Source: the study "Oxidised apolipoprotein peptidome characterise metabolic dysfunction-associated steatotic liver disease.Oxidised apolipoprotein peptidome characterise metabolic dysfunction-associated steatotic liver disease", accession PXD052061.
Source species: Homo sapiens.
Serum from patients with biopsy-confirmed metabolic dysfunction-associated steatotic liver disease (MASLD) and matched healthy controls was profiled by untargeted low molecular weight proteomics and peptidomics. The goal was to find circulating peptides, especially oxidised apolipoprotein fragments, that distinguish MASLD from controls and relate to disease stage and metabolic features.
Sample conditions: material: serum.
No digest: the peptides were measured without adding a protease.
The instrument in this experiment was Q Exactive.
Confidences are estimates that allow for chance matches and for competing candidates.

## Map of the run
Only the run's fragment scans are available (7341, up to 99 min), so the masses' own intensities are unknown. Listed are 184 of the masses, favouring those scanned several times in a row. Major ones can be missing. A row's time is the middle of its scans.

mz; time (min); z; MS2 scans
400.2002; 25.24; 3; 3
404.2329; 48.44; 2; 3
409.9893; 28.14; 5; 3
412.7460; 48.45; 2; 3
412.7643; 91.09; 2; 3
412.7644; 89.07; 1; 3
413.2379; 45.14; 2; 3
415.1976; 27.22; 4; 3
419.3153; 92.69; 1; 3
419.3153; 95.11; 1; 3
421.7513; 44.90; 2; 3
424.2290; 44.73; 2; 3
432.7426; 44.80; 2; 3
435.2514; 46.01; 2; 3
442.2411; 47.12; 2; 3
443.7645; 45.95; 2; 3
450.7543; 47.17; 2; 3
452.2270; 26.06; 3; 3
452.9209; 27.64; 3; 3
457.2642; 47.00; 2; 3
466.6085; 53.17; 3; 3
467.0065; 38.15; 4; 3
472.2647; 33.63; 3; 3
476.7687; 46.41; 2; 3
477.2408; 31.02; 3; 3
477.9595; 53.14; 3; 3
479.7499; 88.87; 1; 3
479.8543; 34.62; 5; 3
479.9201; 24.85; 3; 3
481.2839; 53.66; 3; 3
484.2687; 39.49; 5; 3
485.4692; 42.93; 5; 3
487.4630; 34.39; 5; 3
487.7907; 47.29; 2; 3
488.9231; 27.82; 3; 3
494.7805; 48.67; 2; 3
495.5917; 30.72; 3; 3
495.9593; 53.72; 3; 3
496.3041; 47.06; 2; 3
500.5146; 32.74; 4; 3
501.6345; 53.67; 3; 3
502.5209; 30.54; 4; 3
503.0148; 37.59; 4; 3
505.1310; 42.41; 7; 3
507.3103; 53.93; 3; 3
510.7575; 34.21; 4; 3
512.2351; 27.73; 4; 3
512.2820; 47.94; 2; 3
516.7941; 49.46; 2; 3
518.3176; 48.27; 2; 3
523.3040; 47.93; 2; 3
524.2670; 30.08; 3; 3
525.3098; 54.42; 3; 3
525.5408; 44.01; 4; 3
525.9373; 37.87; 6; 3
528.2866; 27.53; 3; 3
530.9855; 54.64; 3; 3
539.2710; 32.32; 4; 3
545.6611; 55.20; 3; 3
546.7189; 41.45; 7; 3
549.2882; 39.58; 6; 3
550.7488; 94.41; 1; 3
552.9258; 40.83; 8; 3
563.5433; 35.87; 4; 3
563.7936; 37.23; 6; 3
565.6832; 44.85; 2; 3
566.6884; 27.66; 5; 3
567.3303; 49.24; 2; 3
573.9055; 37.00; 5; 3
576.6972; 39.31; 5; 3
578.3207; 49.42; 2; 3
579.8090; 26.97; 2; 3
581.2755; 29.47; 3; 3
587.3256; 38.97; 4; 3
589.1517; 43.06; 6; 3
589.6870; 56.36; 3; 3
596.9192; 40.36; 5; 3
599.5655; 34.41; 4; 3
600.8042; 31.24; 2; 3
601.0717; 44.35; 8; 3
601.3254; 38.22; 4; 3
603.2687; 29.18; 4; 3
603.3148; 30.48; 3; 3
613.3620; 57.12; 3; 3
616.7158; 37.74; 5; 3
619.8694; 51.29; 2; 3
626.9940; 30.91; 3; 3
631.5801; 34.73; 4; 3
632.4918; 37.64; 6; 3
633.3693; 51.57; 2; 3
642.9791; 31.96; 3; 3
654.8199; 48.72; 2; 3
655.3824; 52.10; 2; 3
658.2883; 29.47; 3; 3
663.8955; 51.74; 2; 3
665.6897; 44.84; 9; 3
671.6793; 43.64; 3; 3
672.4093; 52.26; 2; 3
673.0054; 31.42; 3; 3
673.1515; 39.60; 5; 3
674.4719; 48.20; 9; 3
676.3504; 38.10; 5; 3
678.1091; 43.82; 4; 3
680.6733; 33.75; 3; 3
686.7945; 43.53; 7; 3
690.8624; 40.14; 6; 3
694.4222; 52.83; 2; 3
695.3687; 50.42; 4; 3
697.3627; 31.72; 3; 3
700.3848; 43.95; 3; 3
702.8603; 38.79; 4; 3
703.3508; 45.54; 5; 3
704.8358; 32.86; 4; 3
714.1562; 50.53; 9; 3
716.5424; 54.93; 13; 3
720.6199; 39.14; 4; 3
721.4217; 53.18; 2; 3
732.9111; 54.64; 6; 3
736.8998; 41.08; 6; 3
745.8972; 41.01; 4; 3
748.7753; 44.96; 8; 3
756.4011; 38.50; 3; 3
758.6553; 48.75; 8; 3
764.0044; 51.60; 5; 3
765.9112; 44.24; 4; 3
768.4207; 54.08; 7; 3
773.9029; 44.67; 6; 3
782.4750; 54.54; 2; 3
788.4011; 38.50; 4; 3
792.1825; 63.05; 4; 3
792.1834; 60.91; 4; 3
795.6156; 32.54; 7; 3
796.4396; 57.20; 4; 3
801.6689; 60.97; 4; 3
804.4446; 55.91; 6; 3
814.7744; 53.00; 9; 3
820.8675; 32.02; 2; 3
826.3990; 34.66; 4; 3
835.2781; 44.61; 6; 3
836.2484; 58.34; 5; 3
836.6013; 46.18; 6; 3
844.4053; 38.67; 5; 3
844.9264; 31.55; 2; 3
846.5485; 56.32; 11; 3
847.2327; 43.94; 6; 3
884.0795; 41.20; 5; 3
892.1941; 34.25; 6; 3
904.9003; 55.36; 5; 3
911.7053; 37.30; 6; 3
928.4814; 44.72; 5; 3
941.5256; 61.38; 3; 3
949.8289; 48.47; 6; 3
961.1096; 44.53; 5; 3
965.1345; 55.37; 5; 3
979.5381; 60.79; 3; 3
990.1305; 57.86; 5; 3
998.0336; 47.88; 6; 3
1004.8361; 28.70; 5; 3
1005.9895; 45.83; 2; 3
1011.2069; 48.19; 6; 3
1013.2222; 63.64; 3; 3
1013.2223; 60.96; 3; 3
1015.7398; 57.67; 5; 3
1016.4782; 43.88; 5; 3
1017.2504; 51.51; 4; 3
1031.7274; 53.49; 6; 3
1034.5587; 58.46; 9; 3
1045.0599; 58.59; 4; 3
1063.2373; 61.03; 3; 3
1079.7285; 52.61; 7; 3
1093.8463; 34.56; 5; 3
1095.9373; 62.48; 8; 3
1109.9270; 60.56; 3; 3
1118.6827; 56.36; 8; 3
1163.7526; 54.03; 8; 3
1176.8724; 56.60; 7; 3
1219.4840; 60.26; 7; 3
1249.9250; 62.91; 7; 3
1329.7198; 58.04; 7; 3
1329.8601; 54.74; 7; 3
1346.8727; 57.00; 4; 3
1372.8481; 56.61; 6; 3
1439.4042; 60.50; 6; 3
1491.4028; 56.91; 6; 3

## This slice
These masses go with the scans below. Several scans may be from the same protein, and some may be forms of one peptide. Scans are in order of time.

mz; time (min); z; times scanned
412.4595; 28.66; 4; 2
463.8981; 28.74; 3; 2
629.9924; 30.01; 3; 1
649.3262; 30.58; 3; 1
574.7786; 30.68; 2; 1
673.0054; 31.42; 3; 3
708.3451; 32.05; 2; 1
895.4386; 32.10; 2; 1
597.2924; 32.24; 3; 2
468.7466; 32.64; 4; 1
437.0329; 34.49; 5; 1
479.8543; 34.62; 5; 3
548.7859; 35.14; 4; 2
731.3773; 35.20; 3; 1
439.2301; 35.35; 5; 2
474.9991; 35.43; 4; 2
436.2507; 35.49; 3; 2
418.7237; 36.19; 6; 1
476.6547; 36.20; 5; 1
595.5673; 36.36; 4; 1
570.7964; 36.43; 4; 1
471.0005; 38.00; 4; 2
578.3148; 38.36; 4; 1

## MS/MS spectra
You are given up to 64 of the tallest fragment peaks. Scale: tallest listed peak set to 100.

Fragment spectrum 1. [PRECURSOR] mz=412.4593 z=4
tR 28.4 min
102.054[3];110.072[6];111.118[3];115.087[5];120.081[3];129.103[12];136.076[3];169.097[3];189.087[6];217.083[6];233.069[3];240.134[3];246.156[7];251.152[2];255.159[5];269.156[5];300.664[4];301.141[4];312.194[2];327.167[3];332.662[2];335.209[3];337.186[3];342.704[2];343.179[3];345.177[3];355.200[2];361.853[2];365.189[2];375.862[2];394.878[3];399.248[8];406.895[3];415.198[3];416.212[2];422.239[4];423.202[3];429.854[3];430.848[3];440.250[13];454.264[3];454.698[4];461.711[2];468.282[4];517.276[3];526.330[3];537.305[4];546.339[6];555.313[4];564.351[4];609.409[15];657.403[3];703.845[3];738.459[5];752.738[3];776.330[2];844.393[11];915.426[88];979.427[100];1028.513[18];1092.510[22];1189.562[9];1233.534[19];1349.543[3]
Fragment annotation: y2 = 246.156 | y5++ = 332.662 | y7++ = 461.711 | y8 = 979.427 | y9 = 1092.510 | y10 = 1189.562 | b5 = 555.313 | y5-CH4SO++ = 300.664 | y6-NH3 = 776.330 | y8-CH4SO = 915.426 | y9-CH4SO = 1028.513 | b2-H2O = 240.134 | b4-H2O = 440.250 | b5-H2O = 537.305 | b5-H2O++ = 269.156 | a1 = 102.054 | SPLG internal = 355.200
First choice: EKLSPLGEEM[Oxidation]RDRA (probable) / EKSLPLGEEM[Oxidation]RDRA (unlikely)
These differ by one swap of neighbours.

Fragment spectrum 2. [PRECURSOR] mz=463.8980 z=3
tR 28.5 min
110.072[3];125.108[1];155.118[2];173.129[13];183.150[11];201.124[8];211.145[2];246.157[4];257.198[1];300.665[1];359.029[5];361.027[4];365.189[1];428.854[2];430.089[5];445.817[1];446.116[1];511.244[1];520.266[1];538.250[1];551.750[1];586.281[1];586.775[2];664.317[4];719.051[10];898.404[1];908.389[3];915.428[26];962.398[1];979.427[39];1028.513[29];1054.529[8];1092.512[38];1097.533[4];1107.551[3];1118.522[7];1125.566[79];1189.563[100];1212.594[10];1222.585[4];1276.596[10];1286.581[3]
Relative to scan 1, the neutral mass is about 257.14 Da lighter. Recurring here: scan 1's y2, y8, y9 and y10.
Fragment annotation: y2 = 246.157 | y5 = 664.317 | y8 = 979.427 | y9 = 1092.512 | y10 = 1189.563 | y11 = 1276.596 | b2 = 201.124 | y8-CH4SO = 915.428 | y8-NH3 = 962.398 | y9-CH4SO = 1028.513 | y9-NH3++ = 538.250 | y10-CH4SO = 1125.566 | y10-H2O++ = 586.281 | y10-NH3++ = 586.775 | y11-CH4SO = 1212.594 | a2 = 173.129 | PL-CO internal = 183.150 | PL internal = 211.145
First choice: LSPLGEEM[Oxidation]RDRA (confident)

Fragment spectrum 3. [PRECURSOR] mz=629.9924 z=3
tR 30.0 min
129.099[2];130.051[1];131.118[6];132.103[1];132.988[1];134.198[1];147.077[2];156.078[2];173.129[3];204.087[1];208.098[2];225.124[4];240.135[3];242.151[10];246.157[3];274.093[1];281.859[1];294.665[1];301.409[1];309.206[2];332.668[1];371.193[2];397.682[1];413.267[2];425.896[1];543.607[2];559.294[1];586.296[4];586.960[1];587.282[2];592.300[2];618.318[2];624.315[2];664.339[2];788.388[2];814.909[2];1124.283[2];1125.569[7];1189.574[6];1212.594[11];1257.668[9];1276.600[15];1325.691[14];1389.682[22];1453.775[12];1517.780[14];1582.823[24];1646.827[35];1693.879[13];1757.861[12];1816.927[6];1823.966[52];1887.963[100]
Relative to scan 1, the neutral mass is about 241.15 Da heavier. The peaks in common include that scan's y2, y5++ and y10.
Fragment annotation: y2 = 246.157 | y5++ = 332.668 | y10 = 1189.574 | y11 = 1276.600 | y12 = 1389.682 | y13 = 1517.780 | y14 = 1646.827 | y15+++ = 592.300 | b2 = 242.151 | b3 = 371.193 | y10-CH4SO = 1125.569 | y11-CH4SO = 1212.594 | y12-CH4SO = 1325.691 | y13-CH4SO = 1453.775 | y14-CH4SO = 1582.823 | y14-H2O++ = 814.909 | y15-NH3 = 1757.861 | b2-NH3 = 225.124 | precursor-NH3+++ = 624.315 | precursor = 1887.963
First choice: LQEKLSPLGEEM[Oxidation]RDRA (probable)

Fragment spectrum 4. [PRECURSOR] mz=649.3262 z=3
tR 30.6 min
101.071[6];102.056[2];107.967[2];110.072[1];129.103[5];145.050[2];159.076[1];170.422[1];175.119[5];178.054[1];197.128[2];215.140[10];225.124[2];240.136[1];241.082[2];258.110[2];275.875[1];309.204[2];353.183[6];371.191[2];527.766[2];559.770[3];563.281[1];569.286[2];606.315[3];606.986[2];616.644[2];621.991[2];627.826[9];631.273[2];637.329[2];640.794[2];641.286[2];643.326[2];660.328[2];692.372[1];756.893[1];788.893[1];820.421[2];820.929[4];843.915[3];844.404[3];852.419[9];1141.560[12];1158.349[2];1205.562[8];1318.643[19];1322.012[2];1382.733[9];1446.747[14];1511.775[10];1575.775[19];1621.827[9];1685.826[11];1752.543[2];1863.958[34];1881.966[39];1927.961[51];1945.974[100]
Fragment annotation: y1 = 175.119 | y9++ = 559.770 | y10 = 1205.562 | y11 = 1318.643 | y12 = 1446.747 | y13 = 1575.775 | y14++ = 852.419 | y15+++ = 606.315 | b3 = 371.191 | y9-CH4SO++ = 527.766 | y10-CH4SO = 1141.560 | y12-CH4SO = 1382.733 | y13-CH4SO = 1511.775 | y14-H2O = 1685.826 | y14-CH4SO++ = 820.421 | y14-NH3++ = 843.915 | b2-H2O = 225.124 | b3-H2O = 353.183 | a1 = 102.056 | a2 = 215.140 | precursor-H2O+++ = 643.326 | precursor = 1945.974 | immonium Q = 101.071
First choice: ELQEKLSPLGEEM[Oxidation]RDR (probable)

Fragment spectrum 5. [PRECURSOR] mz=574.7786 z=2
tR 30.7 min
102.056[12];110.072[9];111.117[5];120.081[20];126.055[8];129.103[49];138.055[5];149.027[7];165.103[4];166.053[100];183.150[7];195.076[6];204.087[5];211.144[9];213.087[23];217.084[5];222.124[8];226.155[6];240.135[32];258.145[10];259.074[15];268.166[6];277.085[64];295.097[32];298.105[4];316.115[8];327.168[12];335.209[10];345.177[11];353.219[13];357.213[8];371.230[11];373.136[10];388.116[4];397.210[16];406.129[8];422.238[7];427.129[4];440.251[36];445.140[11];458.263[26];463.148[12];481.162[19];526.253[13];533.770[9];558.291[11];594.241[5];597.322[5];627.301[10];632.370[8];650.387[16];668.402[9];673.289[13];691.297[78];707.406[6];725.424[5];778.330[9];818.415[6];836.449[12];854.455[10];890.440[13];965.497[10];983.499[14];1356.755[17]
Against scan 1, this peptide measures about 498.27 Da lighter. Shifted by that mass: that scan's y8 to 481.162 (y4 here), y9 to 594.241 (y5 here), y10 to 691.297 (y6 here).
Fragment annotation: y1 = 166.053 | y2 = 295.097 | y4 = 481.162 | y5 = 594.241 | y6 = 691.297 | y7 = 778.330 | b2 = 258.145 | b3 = 371.230 | b4 = 458.263 | b6 = 668.402 | b7 = 725.424 | b8 = 854.455 | b9 = 983.499 | y2-H2O = 277.085 | y3-H2O = 406.129 | y4-H2O = 463.148 | y6-CH4SO = 627.301 | y6-H2O = 673.289 | b2-H2O = 240.135 | b3-H2O = 353.219 | b4-H2O = 440.251 | b6-H2O = 650.387 | b7-H2O = 707.406 | b8-H2O = 836.449 | b9-H2O = 965.497 | a1 = 102.056 | PL-CO internal = 183.150 | PL internal = 211.144 | PLG internal = 268.166 | GEE-H2O internal = 298.105 | GEE internal = 316.115 | PLGE internal = 397.210 | PLGEE internal = 526.253
First choice: EKLSPLGEEM[Oxidation] (confident)

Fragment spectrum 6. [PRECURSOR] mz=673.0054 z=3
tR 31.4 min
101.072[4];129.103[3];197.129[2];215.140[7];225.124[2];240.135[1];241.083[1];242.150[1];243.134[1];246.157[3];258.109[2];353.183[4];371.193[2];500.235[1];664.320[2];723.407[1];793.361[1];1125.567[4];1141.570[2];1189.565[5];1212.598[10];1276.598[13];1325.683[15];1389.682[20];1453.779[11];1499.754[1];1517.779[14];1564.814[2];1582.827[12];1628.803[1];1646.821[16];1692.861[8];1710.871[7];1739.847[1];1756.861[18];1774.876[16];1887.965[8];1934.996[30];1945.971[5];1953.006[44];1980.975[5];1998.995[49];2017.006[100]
Compared with scan 4, this peptide measures about 71.04 Da heavier. Recurring here: scan 4's b3. Moved by the same mass: that scan's y1 to 246.157 (y2 here), y10 to 1276.598 (y11 here), y11 to 1389.682 (y12 here), y12 to 1517.779 (y13 here), y13 to 1646.821 (y14 here).
Fragment annotation: y2 = 246.157 | y5 = 664.320 | y6 = 793.361 | y10 = 1189.565 | y11 = 1276.598 | y12 = 1389.682 | y13 = 1517.779 | y14 = 1646.821 | y15 = 1774.876 | y16 = 1887.965 | b2 = 243.134 | b3 = 371.193 | b4 = 500.235 | y10-CH4SO = 1125.567 | y11-CH4SO = 1212.598 | y12-CH4SO = 1325.683 | y13-CH4SO = 1453.779 | y13-H2O = 1499.754 | y14-CH4SO = 1582.827 | y14-H2O = 1628.803 | y15-CH4SO = 1710.871 | y15-H2O = 1756.861 | b2-H2O = 225.124 | b3-H2O = 353.183 | b6-H2O = 723.407 | a2 = 215.140 | precursor = 2017.006 | immonium Q = 101.072
First choice: ELQEKLSPLGEEM[Oxidation]RDRA (confident)

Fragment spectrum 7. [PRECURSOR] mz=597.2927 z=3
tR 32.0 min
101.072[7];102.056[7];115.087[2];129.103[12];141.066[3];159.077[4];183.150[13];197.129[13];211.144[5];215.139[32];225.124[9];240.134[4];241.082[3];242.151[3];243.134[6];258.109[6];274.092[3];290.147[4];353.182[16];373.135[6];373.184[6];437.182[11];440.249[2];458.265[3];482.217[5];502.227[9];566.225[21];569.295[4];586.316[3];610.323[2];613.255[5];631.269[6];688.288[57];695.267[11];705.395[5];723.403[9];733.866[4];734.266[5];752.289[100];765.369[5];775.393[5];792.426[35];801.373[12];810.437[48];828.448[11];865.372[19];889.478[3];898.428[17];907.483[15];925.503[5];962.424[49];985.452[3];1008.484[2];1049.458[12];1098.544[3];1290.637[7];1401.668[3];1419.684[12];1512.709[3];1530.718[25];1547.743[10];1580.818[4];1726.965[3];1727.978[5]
Against scan 4, this peptide measures about 156.10 Da lighter. Moved by the same mass: that scan's y10 to 1049.458 (y9 here), y12 to 1290.637 (y11 here), y13 to 1419.684 (y12 here).
Fragment annotation: y2 = 290.147 | y3 = 437.182 | y4 = 566.225 | y5 = 695.267 | y6 = 752.289 | y7 = 865.372 | y8 = 962.424 | y9 = 1049.458 | y11 = 1290.637 | y12 = 1419.684 | y13 = 1547.743 | b2 = 243.134 | b7 = 828.448 | b8 = 925.503 | y3-CH4SO = 373.184 | y4-CH4SO = 502.227 | y5-CH4SO = 631.269 | y6-CH4SO = 688.288 | y7-CH4SO = 801.373 | y8-CH4SO = 898.428 | y10-CH4SO = 1098.544 | y12-H2O = 1401.668 | y13-NH3 = 1530.718 | y13-H2O++ = 765.369 | b2-H2O = 225.124 | b3-H2O = 353.182 | b5-H2O = 610.323 | b6-H2O = 723.403 | b7-H2O = 810.437 | b8-H2O = 907.483 | a1 = 102.056 | a2 = 215.139 | PL-CO internal = 183.150 | PL internal = 211.144 | LQ internal = 242.151 | QE internal = 258.109 | EKLS internal = 458.265 | immonium Q = 101.072
First choice: ELQEKLSPLGEEM[Oxidation]RD (confident)

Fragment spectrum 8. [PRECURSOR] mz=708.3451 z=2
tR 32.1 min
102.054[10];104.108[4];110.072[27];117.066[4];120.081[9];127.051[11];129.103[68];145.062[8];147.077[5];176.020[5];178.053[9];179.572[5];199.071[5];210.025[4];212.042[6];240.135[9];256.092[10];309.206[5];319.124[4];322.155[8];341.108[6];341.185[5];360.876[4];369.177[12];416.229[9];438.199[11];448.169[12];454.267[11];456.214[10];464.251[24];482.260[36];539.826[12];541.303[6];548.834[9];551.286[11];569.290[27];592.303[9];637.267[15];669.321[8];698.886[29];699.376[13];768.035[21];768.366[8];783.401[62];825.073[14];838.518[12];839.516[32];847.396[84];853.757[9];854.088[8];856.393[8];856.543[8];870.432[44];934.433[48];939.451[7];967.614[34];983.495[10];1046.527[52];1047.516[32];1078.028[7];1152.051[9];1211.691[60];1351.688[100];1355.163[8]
Fragment annotation: y2 = 322.155 | y5 = 637.267 | y7 = 847.396 | y8 = 934.433 | y9 = 1047.516 | b3 = 369.177 | b4 = 482.260 | b5 = 569.290 | y7-CH4SO = 783.401 | y8-CH4SO = 870.432 | b4-H2O = 464.251 | b5-H2O = 551.286 | a3 = 341.185 | a4 = 454.267 | immonium E = 102.054
First choice: [Gln->pyro-Glu]-QEKLSPLGEEM[Oxidation]R (probable)

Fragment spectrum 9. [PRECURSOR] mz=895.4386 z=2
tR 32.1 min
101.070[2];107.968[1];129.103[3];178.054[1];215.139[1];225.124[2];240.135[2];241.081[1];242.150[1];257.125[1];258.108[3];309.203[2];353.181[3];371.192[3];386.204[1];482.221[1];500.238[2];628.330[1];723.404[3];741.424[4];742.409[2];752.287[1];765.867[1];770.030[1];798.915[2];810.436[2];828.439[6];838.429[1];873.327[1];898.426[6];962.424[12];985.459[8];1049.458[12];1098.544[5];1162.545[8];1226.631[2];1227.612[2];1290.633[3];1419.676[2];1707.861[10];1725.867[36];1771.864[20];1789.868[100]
Same neutral mass as scan 7, in a different charge state and at about the same time. The peaks in common include scan 7's b7, y6, y8, y9, y11 and y12.
Fragment annotation: y6 = 752.287 | y8 = 962.424 | y9 = 1049.458 | y10 = 1162.545 | y11 = 1290.633 | y12 = 1419.676 | b3 = 371.192 | b4 = 500.238 | b5 = 628.330 | b7 = 828.439 | y8-CH4SO = 898.426 | y9-CH4SO = 985.459 | y10-CH4SO = 1098.544 | y11-CH4SO = 1226.631 | b2-H2O = 225.124 | b3-H2O = 353.181 | b4-H2O = 482.221 | b6-H2O = 723.404 | b7-H2O = 810.436 | a2 = 215.139 | precursor = 1789.868 | QEK internal = 386.204 | immonium Q = 101.070
First choice: ELQEKLSPLGEEM[Oxidation]RD (probable)

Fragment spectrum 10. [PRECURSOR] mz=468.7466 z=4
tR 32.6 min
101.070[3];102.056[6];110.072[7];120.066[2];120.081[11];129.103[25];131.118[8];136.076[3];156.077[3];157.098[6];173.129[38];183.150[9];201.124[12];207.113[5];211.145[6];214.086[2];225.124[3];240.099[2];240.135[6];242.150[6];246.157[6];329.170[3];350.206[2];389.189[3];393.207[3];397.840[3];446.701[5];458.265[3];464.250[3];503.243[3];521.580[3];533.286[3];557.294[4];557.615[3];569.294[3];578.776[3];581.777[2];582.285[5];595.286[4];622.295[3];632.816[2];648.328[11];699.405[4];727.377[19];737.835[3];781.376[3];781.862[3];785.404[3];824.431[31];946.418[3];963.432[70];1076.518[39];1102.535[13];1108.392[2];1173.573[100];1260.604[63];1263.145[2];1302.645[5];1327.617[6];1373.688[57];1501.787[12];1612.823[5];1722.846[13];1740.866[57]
Relative to scan 3, the neutral mass is about 16.00 Da lighter. Shared peaks include that scan's b2 and y2. Moved by the same mass: scan 3's y10 to 1173.573, y11 to 1260.604, y12 to 1373.688, y13 to 1501.787.
Fragment annotation: y2 = 246.157 | y5 = 648.328 | y6++ = 389.189 | y8 = 963.432 | y9 = 1076.518 | y10 = 1173.573 | y11 = 1260.604 | y12 = 1373.688 | y13 = 1501.787 | b2 = 242.150 | b6 = 699.405 | b6++ = 350.206 | y8-NH3 = 946.418 | y10-NH3++ = 578.776 | y11-NH3++ = 622.295 | y14-H2O = 1612.823 | y15-H2O = 1740.866 | b2-NH3 = 225.124 | precursor-H2O++++ = 464.250 | LS-CO internal = 173.129 | PL-CO internal = 183.150 | LS internal = 201.124 | PL internal = 211.145 | EKLS internal = 458.265 | immonium Q = 101.070 | immonium E = 102.056
First choice: LQEKLSPLGEEMRDRA (confident)

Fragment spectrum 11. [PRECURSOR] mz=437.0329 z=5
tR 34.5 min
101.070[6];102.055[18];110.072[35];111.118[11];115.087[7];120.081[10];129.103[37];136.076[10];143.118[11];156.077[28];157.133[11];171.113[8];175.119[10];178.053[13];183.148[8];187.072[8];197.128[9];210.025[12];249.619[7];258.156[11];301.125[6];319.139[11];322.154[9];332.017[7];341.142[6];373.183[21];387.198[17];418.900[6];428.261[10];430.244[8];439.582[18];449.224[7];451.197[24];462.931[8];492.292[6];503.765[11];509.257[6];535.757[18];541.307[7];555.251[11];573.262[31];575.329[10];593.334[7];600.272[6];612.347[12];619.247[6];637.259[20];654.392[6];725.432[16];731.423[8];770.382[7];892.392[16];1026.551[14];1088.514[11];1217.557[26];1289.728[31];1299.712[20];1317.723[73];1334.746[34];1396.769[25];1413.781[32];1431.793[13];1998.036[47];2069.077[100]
Against scan 8, the neutral mass is about 765.45 Da heavier. Recurring here: scan 8's y2 and y5. Moved by the same mass: scan 8's b5 to 1334.746 (b11 here).
Fragment annotation: y1 = 175.119 | y2 = 322.154 | y3 = 451.197 | y5 = 637.259 | y5++ = 319.139 | b8++ = 503.765 | b11 = 1334.746 | b12 = 1431.793 | y2-CH4SO = 258.156 | y3-CH4SO = 387.198 | y5-CH4SO = 573.262 | y5-H2O = 619.247 | b2-H2O++ = 120.081 | b6-H2O = 731.423 | b7-H2O++ = 430.244 | b11-NH3 = 1317.723 | b12-H2O = 1413.781 | a1 = 101.070 | immonium E = 102.055 | immonium H = 110.072
First choice: QKLHELQEKLSPLGEEM[Oxidation]R (probable)

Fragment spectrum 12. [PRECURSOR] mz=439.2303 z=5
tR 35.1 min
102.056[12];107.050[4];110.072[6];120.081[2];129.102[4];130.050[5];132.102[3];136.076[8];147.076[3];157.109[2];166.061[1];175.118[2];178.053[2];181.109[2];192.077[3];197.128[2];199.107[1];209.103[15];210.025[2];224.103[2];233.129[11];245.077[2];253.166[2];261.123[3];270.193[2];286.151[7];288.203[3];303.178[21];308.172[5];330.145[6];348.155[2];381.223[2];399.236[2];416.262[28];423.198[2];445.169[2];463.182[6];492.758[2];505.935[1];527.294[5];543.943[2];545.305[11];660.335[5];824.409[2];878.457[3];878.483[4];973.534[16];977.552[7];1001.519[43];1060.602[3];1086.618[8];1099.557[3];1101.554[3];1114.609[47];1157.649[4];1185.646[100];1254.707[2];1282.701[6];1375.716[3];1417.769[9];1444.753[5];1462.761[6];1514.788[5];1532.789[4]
Fragment annotation: y1 = 147.076 | y2 = 303.178 | y3 = 416.262 | y4 = 545.305 | y5 = 660.335 | b2 = 209.103 | b3 = 308.172 | b4 = 423.198 | b9 = 1001.519 | b10 = 1114.609 | b11 = 1185.646 | b12 = 1282.701 | b14 = 1532.789 | b15++ = 824.409 | y1-NH3 = 130.050 | y2-NH3 = 286.151 | y3-NH3 = 399.236 | y4-H2O = 527.294 | b9-NH3++ = 492.758 | b14-H2O = 1514.788 | a2 = 181.109 | a9 = 973.534 | a10 = 1086.618 | a11 = 1157.649 | a12 = 1254.707 | PY-CO internal = 233.129 | DE internal = 245.077 | PY internal = 261.123 | LR internal = 270.193 | PYS-H2O internal = 330.145 | PYS internal = 348.155 | PYSD internal = 463.182 | immonium E = 102.056 | immonium H = 110.072 | immonium Y = 136.076
First choice: AHVDALRTHLAPYSDELRQ (confident)

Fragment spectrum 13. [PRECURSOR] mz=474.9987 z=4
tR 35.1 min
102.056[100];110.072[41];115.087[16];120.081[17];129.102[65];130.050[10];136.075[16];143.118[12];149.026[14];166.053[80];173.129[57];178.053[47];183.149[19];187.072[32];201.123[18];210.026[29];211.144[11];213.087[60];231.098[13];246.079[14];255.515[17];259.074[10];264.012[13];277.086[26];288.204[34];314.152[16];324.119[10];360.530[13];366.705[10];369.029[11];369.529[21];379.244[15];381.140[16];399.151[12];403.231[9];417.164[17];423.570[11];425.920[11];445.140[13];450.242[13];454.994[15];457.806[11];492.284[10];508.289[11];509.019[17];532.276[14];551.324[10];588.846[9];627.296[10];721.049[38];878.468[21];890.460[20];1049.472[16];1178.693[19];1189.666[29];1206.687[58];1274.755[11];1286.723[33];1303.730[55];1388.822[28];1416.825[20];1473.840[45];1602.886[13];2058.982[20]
Compared with scan 5, the neutral mass is about 748.42 Da heavier. The peaks in common include scan 5's y1. Shifted by that mass: scan 5's b4 to 1206.687 (b10 here), b6 to 1416.825 (b12 here), b7 to 1473.840 (b13 here), b8 to 1602.886 (b14 here).
Fragment annotation: y1 = 166.053 | b3 = 379.244 | b4 = 508.289 | b7 = 878.468 | b10 = 1206.687 | b11 = 1303.730 | b12 = 1416.825 | b13 = 1473.840 | b14 = 1602.886 | y2-CH4SO = 231.098 | y2-H2O = 277.086 | y4-CH4SO = 417.164 | y6-CH4SO = 627.296 | b6-NH3++ = 366.705 | b9-H2O++ = 551.324 | b10-NH3 = 1189.666 | b11-NH3 = 1286.723 | a10 = 1178.693 | a12 = 1388.822 | immonium E = 102.056 | immonium H = 110.072
First choice: KLHELQEKLSPLGEEM[Oxidation] (confident)

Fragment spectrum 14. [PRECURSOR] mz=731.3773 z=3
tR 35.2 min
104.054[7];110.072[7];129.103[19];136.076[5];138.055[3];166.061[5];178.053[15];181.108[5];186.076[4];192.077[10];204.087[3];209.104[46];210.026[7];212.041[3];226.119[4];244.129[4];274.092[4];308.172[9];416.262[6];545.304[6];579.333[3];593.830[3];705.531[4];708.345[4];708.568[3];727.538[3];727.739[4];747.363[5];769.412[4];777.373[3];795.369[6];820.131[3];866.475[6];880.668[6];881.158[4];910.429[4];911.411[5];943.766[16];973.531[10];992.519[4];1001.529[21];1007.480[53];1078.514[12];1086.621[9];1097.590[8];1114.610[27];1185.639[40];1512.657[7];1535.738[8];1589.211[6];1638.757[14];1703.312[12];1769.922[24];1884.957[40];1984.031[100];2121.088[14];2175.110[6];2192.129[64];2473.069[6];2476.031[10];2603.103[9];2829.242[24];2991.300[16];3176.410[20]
The same neutral mass as scan 12, at another charge and at about the same time. Recurring here: that scan's b2, b3, b9, b10, b11, y3 and y4.
Fragment annotation: y3 = 416.262 | y4 = 545.304 | y6 = 747.363 | y7 = 910.429 | y8 = 1007.480 | y9 = 1078.514 | y15 = 1769.922 | y16 = 1884.957 | y17 = 1984.031 | y17++ = 992.519 | y18 = 2121.088 | b2 = 209.104 | b3 = 308.172 | b9 = 1001.529 | b10 = 1114.610 | b11 = 1185.639 | b10-NH3 = 1097.590 | a2 = 181.108 | a9 = 973.531 | a10 = 1086.621 | precursor = 2192.129 | immonium H = 110.072 | immonium Y = 136.076
First choice: AHVDALRTHLAPYSDELRQ (confident)

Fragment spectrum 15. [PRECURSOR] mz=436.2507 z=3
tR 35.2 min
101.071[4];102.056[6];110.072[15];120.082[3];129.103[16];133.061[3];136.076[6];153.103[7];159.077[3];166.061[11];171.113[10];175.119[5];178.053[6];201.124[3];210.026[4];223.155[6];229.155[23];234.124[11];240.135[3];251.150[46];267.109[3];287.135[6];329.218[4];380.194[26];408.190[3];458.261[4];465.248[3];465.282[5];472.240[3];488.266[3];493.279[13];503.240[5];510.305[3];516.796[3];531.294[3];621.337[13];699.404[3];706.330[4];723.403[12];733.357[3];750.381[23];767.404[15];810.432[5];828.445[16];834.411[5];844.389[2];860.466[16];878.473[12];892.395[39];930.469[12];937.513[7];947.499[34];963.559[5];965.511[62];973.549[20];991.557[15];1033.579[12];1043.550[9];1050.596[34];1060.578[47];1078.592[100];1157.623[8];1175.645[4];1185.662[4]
Fragment annotation: y2 = 229.155 | b2 = 251.150 | b3 = 380.194 | b4 = 493.279 | b5 = 621.337 | b6 = 750.381 | b7 = 878.473 | b8 = 991.557 | b9 = 1078.592 | b10 = 1175.645 | b6-NH3 = 733.357 | b7-H2O = 860.466 | b8-H2O = 973.549 | b9-H2O = 1060.578 | a2 = 223.155 | a4 = 465.282 | a8 = 963.559 | a9 = 1050.596 | LS internal = 201.124 | HE internal = 267.109 | KLS internal = 329.218 | EKLS internal = 458.261 | immonium Q = 101.071 | immonium E = 102.056 | immonium H = 110.072
First choice: LHELQEKLSPL (confident)

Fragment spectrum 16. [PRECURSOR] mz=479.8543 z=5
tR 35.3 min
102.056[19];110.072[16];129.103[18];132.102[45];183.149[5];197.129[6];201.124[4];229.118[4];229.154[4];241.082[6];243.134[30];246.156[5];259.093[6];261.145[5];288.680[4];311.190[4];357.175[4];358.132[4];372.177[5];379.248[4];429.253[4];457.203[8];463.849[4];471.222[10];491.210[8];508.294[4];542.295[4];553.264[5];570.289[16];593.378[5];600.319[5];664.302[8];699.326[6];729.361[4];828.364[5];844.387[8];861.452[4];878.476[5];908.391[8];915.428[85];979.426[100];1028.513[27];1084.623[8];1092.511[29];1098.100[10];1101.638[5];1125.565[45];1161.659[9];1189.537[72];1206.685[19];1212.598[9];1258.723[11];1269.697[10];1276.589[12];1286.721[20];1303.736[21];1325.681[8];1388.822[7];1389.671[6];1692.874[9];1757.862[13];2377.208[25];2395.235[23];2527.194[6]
Compared with scan 6, the neutral mass is about 378.24 Da heavier. Recurring here: that scan's y2, y11 and y12. Moved by the same mass: scan 6's b4 to 878.476 (b7 here).
Fragment annotation: y2 = 246.156 | y8 = 979.426 | y9 = 1092.511 | y11 = 1276.589 | y12 = 1389.671 | b3 = 379.248 | b5++ = 311.190 | b7 = 878.476 | b10 = 1206.685 | b11 = 1303.736 | y5-CH4SO = 600.319 | y6-CH4SO = 729.361 | y8-CH4SO = 915.428 | y9-CH4SO = 1028.513 | y11-CH4SO = 1212.598 | y12-CH4SO = 1325.681 | y15-NH3 = 1757.862 | y19-NH3++ = 1125.565 | b7-NH3 = 861.452 | b9-H2O = 1101.638 | b11-NH3 = 1286.721 | precursor = 2395.235 | immonium E = 102.056 | immonium H = 110.072
First choice: KLHELQEKLSPLGEEM[Oxidation]RDRA (confident)

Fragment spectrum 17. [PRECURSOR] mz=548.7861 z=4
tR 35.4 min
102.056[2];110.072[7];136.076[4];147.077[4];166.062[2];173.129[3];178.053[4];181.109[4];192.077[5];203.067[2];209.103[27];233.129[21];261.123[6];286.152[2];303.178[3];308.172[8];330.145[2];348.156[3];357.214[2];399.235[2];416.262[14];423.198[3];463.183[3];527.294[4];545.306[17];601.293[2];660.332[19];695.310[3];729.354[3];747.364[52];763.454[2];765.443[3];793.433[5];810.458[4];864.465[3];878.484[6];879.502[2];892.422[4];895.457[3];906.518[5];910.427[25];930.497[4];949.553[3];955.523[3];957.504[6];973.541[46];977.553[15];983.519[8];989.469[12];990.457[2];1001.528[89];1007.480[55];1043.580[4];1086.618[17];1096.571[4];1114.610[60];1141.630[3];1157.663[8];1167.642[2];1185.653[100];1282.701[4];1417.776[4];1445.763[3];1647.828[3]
The same neutral mass as scan 12, in a different charge state and at about the same time. Shared peaks include that scan's b10, b11, b12, y1, y2, y3, y4 and y5.
Fragment annotation: y1 = 147.077 | y2 = 303.178 | y3 = 416.262 | y4 = 545.306 | y5 = 660.332 | y6 = 747.364 | y7 = 910.427 | y8 = 1007.480 | b2 = 209.103 | b3 = 308.172 | b4 = 423.198 | b8 = 864.465 | b9 = 1001.528 | b10 = 1114.610 | b11 = 1185.653 | b12 = 1282.701 | b13 = 1445.763 | b15 = 1647.828 | y2-NH3 = 286.152 | y3-NH3 = 399.235 | y4-H2O = 527.294 | y6-H2O = 729.354 | y7-H2O = 892.422 | y8-H2O = 989.469 | y8-NH3 = 990.457 | b9-H2O = 983.519 | b11-H2O = 1167.642 | a2 = 181.109 | a10 = 1086.618 | a11 = 1157.663 | a13 = 1417.776 | precursor++ = 1096.571 | SD internal = 203.067 | PY-CO internal = 233.129 | PY internal = 261.123 | PYS-H2O internal = 330.145 | PYS internal = 348.156 | PYSD internal = 463.183 | immonium E = 102.056 | immonium H = 110.072 | immonium Y = 136.076
First choice: AHVDALRTHLAPYSDELRQ (confident)

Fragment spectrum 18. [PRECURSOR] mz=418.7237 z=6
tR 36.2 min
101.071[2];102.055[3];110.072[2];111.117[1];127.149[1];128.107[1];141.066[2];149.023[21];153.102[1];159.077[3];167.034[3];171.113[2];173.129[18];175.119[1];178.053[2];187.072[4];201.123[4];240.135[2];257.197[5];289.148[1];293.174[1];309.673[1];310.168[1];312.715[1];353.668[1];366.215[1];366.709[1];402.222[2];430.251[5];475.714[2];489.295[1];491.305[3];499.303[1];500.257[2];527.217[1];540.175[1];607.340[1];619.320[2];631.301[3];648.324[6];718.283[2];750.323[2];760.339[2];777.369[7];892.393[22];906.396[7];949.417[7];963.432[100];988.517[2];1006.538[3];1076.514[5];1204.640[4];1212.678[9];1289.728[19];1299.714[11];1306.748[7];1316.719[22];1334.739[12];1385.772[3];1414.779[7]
Compared with scan 10, the neutral mass is about 635.34 Da heavier. The peaks in common include that scan's y5, y8 and y9. Shifted by that mass: scan 10's b6 to 1334.739 (b11 here).
Fragment annotation: y5 = 648.324 | y6 = 777.369 | y7 = 906.396 | y8 = 963.432 | y9 = 1076.514 | b8 = 1006.538 | b11 = 1334.739 | y4-NH3 = 500.257 | y5-NH3 = 631.301 | y6-NH3 = 760.339 | b2-NH3 = 240.135 | b4-H2O = 489.295 | b5-NH3 = 619.320 | b5-H2O++ = 309.673 | b5-NH3++ = 310.168 | b6-H2O++ = 366.215 | b6-NH3++ = 366.709 | b8-H2O = 988.517 | b11-H2O = 1316.719 | b12-NH3 = 1414.779 | a1 = 101.071 | a11 = 1306.748 | GE-CO internal = 159.077 | LG internal = 171.113 | LS-CO internal = 173.129 | GE internal = 187.072 | LS internal = 201.123 | immonium E = 102.055 | immonium H = 110.072
First choice: QKLHELQEKLSPLGEEMRDRA (probable)

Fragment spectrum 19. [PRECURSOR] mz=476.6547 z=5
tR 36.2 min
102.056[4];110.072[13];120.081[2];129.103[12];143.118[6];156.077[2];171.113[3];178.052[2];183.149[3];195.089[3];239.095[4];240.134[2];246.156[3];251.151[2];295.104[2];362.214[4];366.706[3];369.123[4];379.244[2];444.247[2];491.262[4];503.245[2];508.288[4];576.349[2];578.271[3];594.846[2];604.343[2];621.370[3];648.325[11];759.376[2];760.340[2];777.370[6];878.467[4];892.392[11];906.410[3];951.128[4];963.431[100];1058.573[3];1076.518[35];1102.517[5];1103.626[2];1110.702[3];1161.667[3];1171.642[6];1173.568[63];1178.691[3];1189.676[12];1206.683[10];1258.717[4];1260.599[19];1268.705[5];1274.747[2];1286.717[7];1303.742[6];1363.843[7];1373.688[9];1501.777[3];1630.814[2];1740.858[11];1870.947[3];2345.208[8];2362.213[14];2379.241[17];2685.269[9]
Relative to scan 16, the neutral mass is about 16.00 Da lighter. Recurring here: that scan's b3, b7, b10, b11 and y2. Shifted by that mass: scan 16's y8 to 963.431, y9 to 1076.518, y11 to 1260.599, y12 to 1373.688.
Fragment annotation: y2 = 246.156 | y5 = 648.325 | y6 = 777.370 | y7 = 906.410 | y8 = 963.431 | y9 = 1076.518 | y10 = 1173.568 | y11 = 1260.599 | y12 = 1373.688 | y13 = 1501.777 | y14 = 1630.814 | b3 = 379.244 | b4 = 508.288 | b5 = 621.370 | b7 = 878.467 | b10 = 1206.683 | b11 = 1303.742 | y6-NH3 = 760.340 | y15-H2O = 1740.858 | b4-NH3 = 491.262 | b5-NH3 = 604.343 | b6-NH3++ = 366.706 | b10-H2O++ = 594.846 | b11-NH3 = 1286.717 | a10 = 1178.691 | precursor = 2379.241 | LG-CO internal = 143.118 | LG internal = 171.113 | LH internal = 251.151 | immonium E = 102.056 | immonium H = 110.072
First choice: KLHELQEKLSPLGEEMRDRA (confident)

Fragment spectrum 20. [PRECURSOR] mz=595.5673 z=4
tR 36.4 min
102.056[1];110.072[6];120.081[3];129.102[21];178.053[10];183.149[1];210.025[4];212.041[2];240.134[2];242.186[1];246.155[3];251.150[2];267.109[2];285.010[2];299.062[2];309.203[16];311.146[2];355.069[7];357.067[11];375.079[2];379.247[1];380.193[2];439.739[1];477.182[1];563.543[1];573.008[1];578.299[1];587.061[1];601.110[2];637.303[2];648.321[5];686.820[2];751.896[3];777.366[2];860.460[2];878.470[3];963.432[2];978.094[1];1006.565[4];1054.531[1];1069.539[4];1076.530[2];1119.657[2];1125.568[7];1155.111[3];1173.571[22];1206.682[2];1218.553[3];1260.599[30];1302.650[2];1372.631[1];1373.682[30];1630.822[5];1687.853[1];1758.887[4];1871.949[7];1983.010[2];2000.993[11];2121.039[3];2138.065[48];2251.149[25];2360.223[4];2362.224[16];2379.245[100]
Same neutral mass as scan 19, in a different charge state and at about the same time. The peaks in common include that scan's y5, y6, y8, y9, y10, y11, y12 and y14.
Fragment annotation: y2 = 246.155 | y5 = 648.321 | y6 = 777.366 | y8 = 963.432 | y9 = 1076.530 | y10 = 1173.571 | y11 = 1260.599 | y12 = 1373.682 | y14 = 1630.822 | y15 = 1758.887 | y16 = 1871.949 | y17 = 2000.993 | y18 = 2138.065 | y18++ = 1069.539 | y19 = 2251.149 | y19++++ = 563.543 | b2 = 242.186 | b3 = 379.247 | b7 = 878.470 | b7++ = 439.739 | b8 = 1006.565 | b9 = 1119.657 | b10 = 1206.682 | y17-H2O = 1983.010 | y18-NH3 = 2121.039 | b7-H2O = 860.460 | precursor = 2379.245 | LH internal = 251.150 | HE internal = 267.109 | LHE internal = 380.193 | immonium E = 102.056 | immonium H = 110.072
First choice: KLHELQEKLSPLGEEMRDRA (confident)

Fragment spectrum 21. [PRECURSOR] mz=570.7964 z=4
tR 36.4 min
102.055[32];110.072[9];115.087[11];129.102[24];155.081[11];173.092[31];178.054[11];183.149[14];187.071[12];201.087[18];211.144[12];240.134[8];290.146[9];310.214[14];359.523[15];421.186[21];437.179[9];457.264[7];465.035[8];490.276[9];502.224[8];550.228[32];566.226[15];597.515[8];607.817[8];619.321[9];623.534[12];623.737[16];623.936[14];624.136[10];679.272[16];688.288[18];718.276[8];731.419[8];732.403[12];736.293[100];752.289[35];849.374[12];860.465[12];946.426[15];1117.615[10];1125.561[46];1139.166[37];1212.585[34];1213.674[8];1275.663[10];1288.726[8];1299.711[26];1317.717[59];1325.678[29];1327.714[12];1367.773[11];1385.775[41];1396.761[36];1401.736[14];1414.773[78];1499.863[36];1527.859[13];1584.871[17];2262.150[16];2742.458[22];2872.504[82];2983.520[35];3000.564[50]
Compared with scan 18, the neutral mass is about 227.14 Da lighter. Moved by the same mass: that scan's y5 to 421.186 (y3 here), y6 to 550.228 (y4 here), y8 to 736.293 (y6 here), y9 to 849.374 (y7 here).
Fragment annotation: y2 = 290.146 | y3 = 421.186 | y4 = 550.228 | y5 = 679.272 | y6 = 736.293 | y7 = 849.374 | y8 = 946.426 | y6-H2O = 718.276 | b2-NH3 = 240.134 | b4-NH3 = 490.276 | b5-NH3 = 619.321 | b6-H2O = 731.419 | b6-NH3 = 732.403 | b7-NH3 = 860.465 | b11-NH3 = 1317.717 | b12-NH3 = 1414.773 | b13-NH3 = 1527.859 | b14-NH3 = 1584.871 | immonium E = 102.055 | immonium H = 110.072
First choice: QKLHELQEKLSPLGEEMRD (probable)

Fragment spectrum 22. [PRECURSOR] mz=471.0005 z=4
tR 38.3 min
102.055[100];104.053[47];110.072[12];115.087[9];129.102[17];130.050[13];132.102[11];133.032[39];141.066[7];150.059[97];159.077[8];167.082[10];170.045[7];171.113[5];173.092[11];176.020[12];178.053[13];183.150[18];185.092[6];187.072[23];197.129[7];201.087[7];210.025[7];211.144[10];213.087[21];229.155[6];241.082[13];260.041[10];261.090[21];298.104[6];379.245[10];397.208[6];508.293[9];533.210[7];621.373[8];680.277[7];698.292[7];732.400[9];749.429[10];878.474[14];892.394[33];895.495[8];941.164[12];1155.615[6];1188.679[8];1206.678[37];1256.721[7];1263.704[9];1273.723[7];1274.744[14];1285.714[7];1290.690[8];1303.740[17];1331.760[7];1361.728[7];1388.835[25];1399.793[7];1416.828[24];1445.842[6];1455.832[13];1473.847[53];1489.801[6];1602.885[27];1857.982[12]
Relative to scan 13, the neutral mass is about 15.99 Da lighter. Recurring here: scan 13's b3, b4, b7, b10, b11, b12, b13 and b14. Moved by the same mass: scan 13's y1 to 150.059.
Fragment annotation: y1 = 150.059 | b3 = 379.245 | b4 = 508.293 | b5 = 621.373 | b6 = 749.429 | b7 = 878.474 | b10 = 1206.678 | b11 = 1303.740 | b12 = 1416.828 | b13 = 1473.847 | b14 = 1602.885 | y2-H2O = 261.090 | b6-NH3 = 732.400 | b10-H2O = 1188.679 | b11-H2O = 1285.714 | b12-NH3 = 1399.793 | b13-H2O = 1455.832 | a12 = 1388.835 | a13 = 1445.842 | GE-CO internal = 159.077 | SP-H2O internal = 167.082 | LG internal = 171.113 | PL-CO internal = 183.150 | SP internal = 185.092 | GE internal = 187.072 | PL internal = 211.144 | PLGE internal = 397.208 | immonium E = 102.055 | immonium M = 104.053 | immonium H = 110.072
First choice: KLHELQEKLSPLGEEM (confident)

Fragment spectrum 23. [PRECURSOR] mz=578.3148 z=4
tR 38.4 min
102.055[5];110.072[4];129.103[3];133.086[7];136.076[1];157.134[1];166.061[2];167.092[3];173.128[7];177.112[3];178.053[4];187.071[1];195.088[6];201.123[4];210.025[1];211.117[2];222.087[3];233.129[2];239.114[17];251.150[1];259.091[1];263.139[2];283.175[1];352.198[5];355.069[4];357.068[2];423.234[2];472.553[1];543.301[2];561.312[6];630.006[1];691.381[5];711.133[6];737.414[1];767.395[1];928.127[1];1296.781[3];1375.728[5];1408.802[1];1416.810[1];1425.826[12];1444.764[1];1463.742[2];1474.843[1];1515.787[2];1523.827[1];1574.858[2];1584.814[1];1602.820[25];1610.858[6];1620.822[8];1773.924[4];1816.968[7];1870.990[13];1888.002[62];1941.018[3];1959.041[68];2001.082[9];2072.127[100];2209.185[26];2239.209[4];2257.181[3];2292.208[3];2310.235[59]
Fragment annotation: y11 = 1296.781 | y12 = 1425.826 | y14+++ = 543.301 | y16 = 1888.002 | y16+++ = 630.006 | y17 = 1959.041 | y18 = 2072.127 | y18+++ = 691.381 | y19 = 2209.185 | b2 = 239.114 | b3 = 352.198 | b4 = 423.234 | y12-NH3 = 1408.802 | y13-NH3 = 1523.827 | y14-NH3 = 1610.858 | y15-NH3 = 1773.924 | y16-NH3 = 1870.990 | y17-H2O = 1941.018 | a2 = 211.117 | precursor = 2310.235 | HL internal = 251.150 | immonium E = 102.055 | immonium H = 110.072 | immonium Y = 136.076
First choice: THLAPYSDELRQRLAARLEA (probable)

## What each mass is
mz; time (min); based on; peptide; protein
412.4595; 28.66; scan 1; EKLSPLGEEM[Oxidation]RDRA; APOA1
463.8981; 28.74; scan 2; LSPLGEEM[Oxidation]RDRA; APOA1
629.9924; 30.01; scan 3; LQEKLSPLGEEM[Oxidation]RDRA; APOA1
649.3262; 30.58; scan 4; ELQEKLSPLGEEM[Oxidation]RDR; APOA1
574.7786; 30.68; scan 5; EKLSPLGEEM[Oxidation]; APOA1
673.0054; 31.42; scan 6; ELQEKLSPLGEEM[Oxidation]RDRA; APOA1
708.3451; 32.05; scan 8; [Gln->pyro-Glu]-QEKLSPLGEEM[Oxidation]R; APOA1
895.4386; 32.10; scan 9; ELQEKLSPLGEEM[Oxidation]RD; APOA1
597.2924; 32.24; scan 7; ELQEKLSPLGEEM[Oxidation]RD; APOA1
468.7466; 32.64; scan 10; LQEKLSPLGEEMRDRA; APOA1
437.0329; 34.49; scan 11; QKLHELQEKLSPLGEEM[Oxidation]R; APOA1
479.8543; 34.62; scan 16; KLHELQEKLSPLGEEM[Oxidation]RDRA; APOA1
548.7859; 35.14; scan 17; AHVDALRTHLAPYSDELRQ; APOA1
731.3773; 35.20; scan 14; AHVDALRTHLAPYSDELRQ; APOA1
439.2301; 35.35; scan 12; AHVDALRTHLAPYSDELRQ; APOA1
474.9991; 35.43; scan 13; KLHELQEKLSPLGEEM[Oxidation]; APOA1
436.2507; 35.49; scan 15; LHELQEKLSPL; APOA1
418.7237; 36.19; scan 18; QKLHELQEKLSPLGEEMRDRA; APOA1
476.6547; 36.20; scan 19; KLHELQEKLSPLGEEMRDRA; APOA1
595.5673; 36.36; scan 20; KLHELQEKLSPLGEEMRDRA; APOA1
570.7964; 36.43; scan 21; QKLHELQEKLSPLGEEMRD; APOA1
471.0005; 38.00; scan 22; KLHELQEKLSPLGEEM; APOA1
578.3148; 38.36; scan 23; THLAPYSDELRQRLAARLEA; APOA1

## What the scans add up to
- Scans 1, 2, 3, 4, 5, 6, 7, 8, 9, 10, 11, 12, 13, 14, 15, 16, 17, 18, 19, 20, 21, 22 and 23: 16 peptides of Apolipoprotein A-I (APOA1, P02647). These scans cover residues 156-176 and 178-204 of its 267 residues.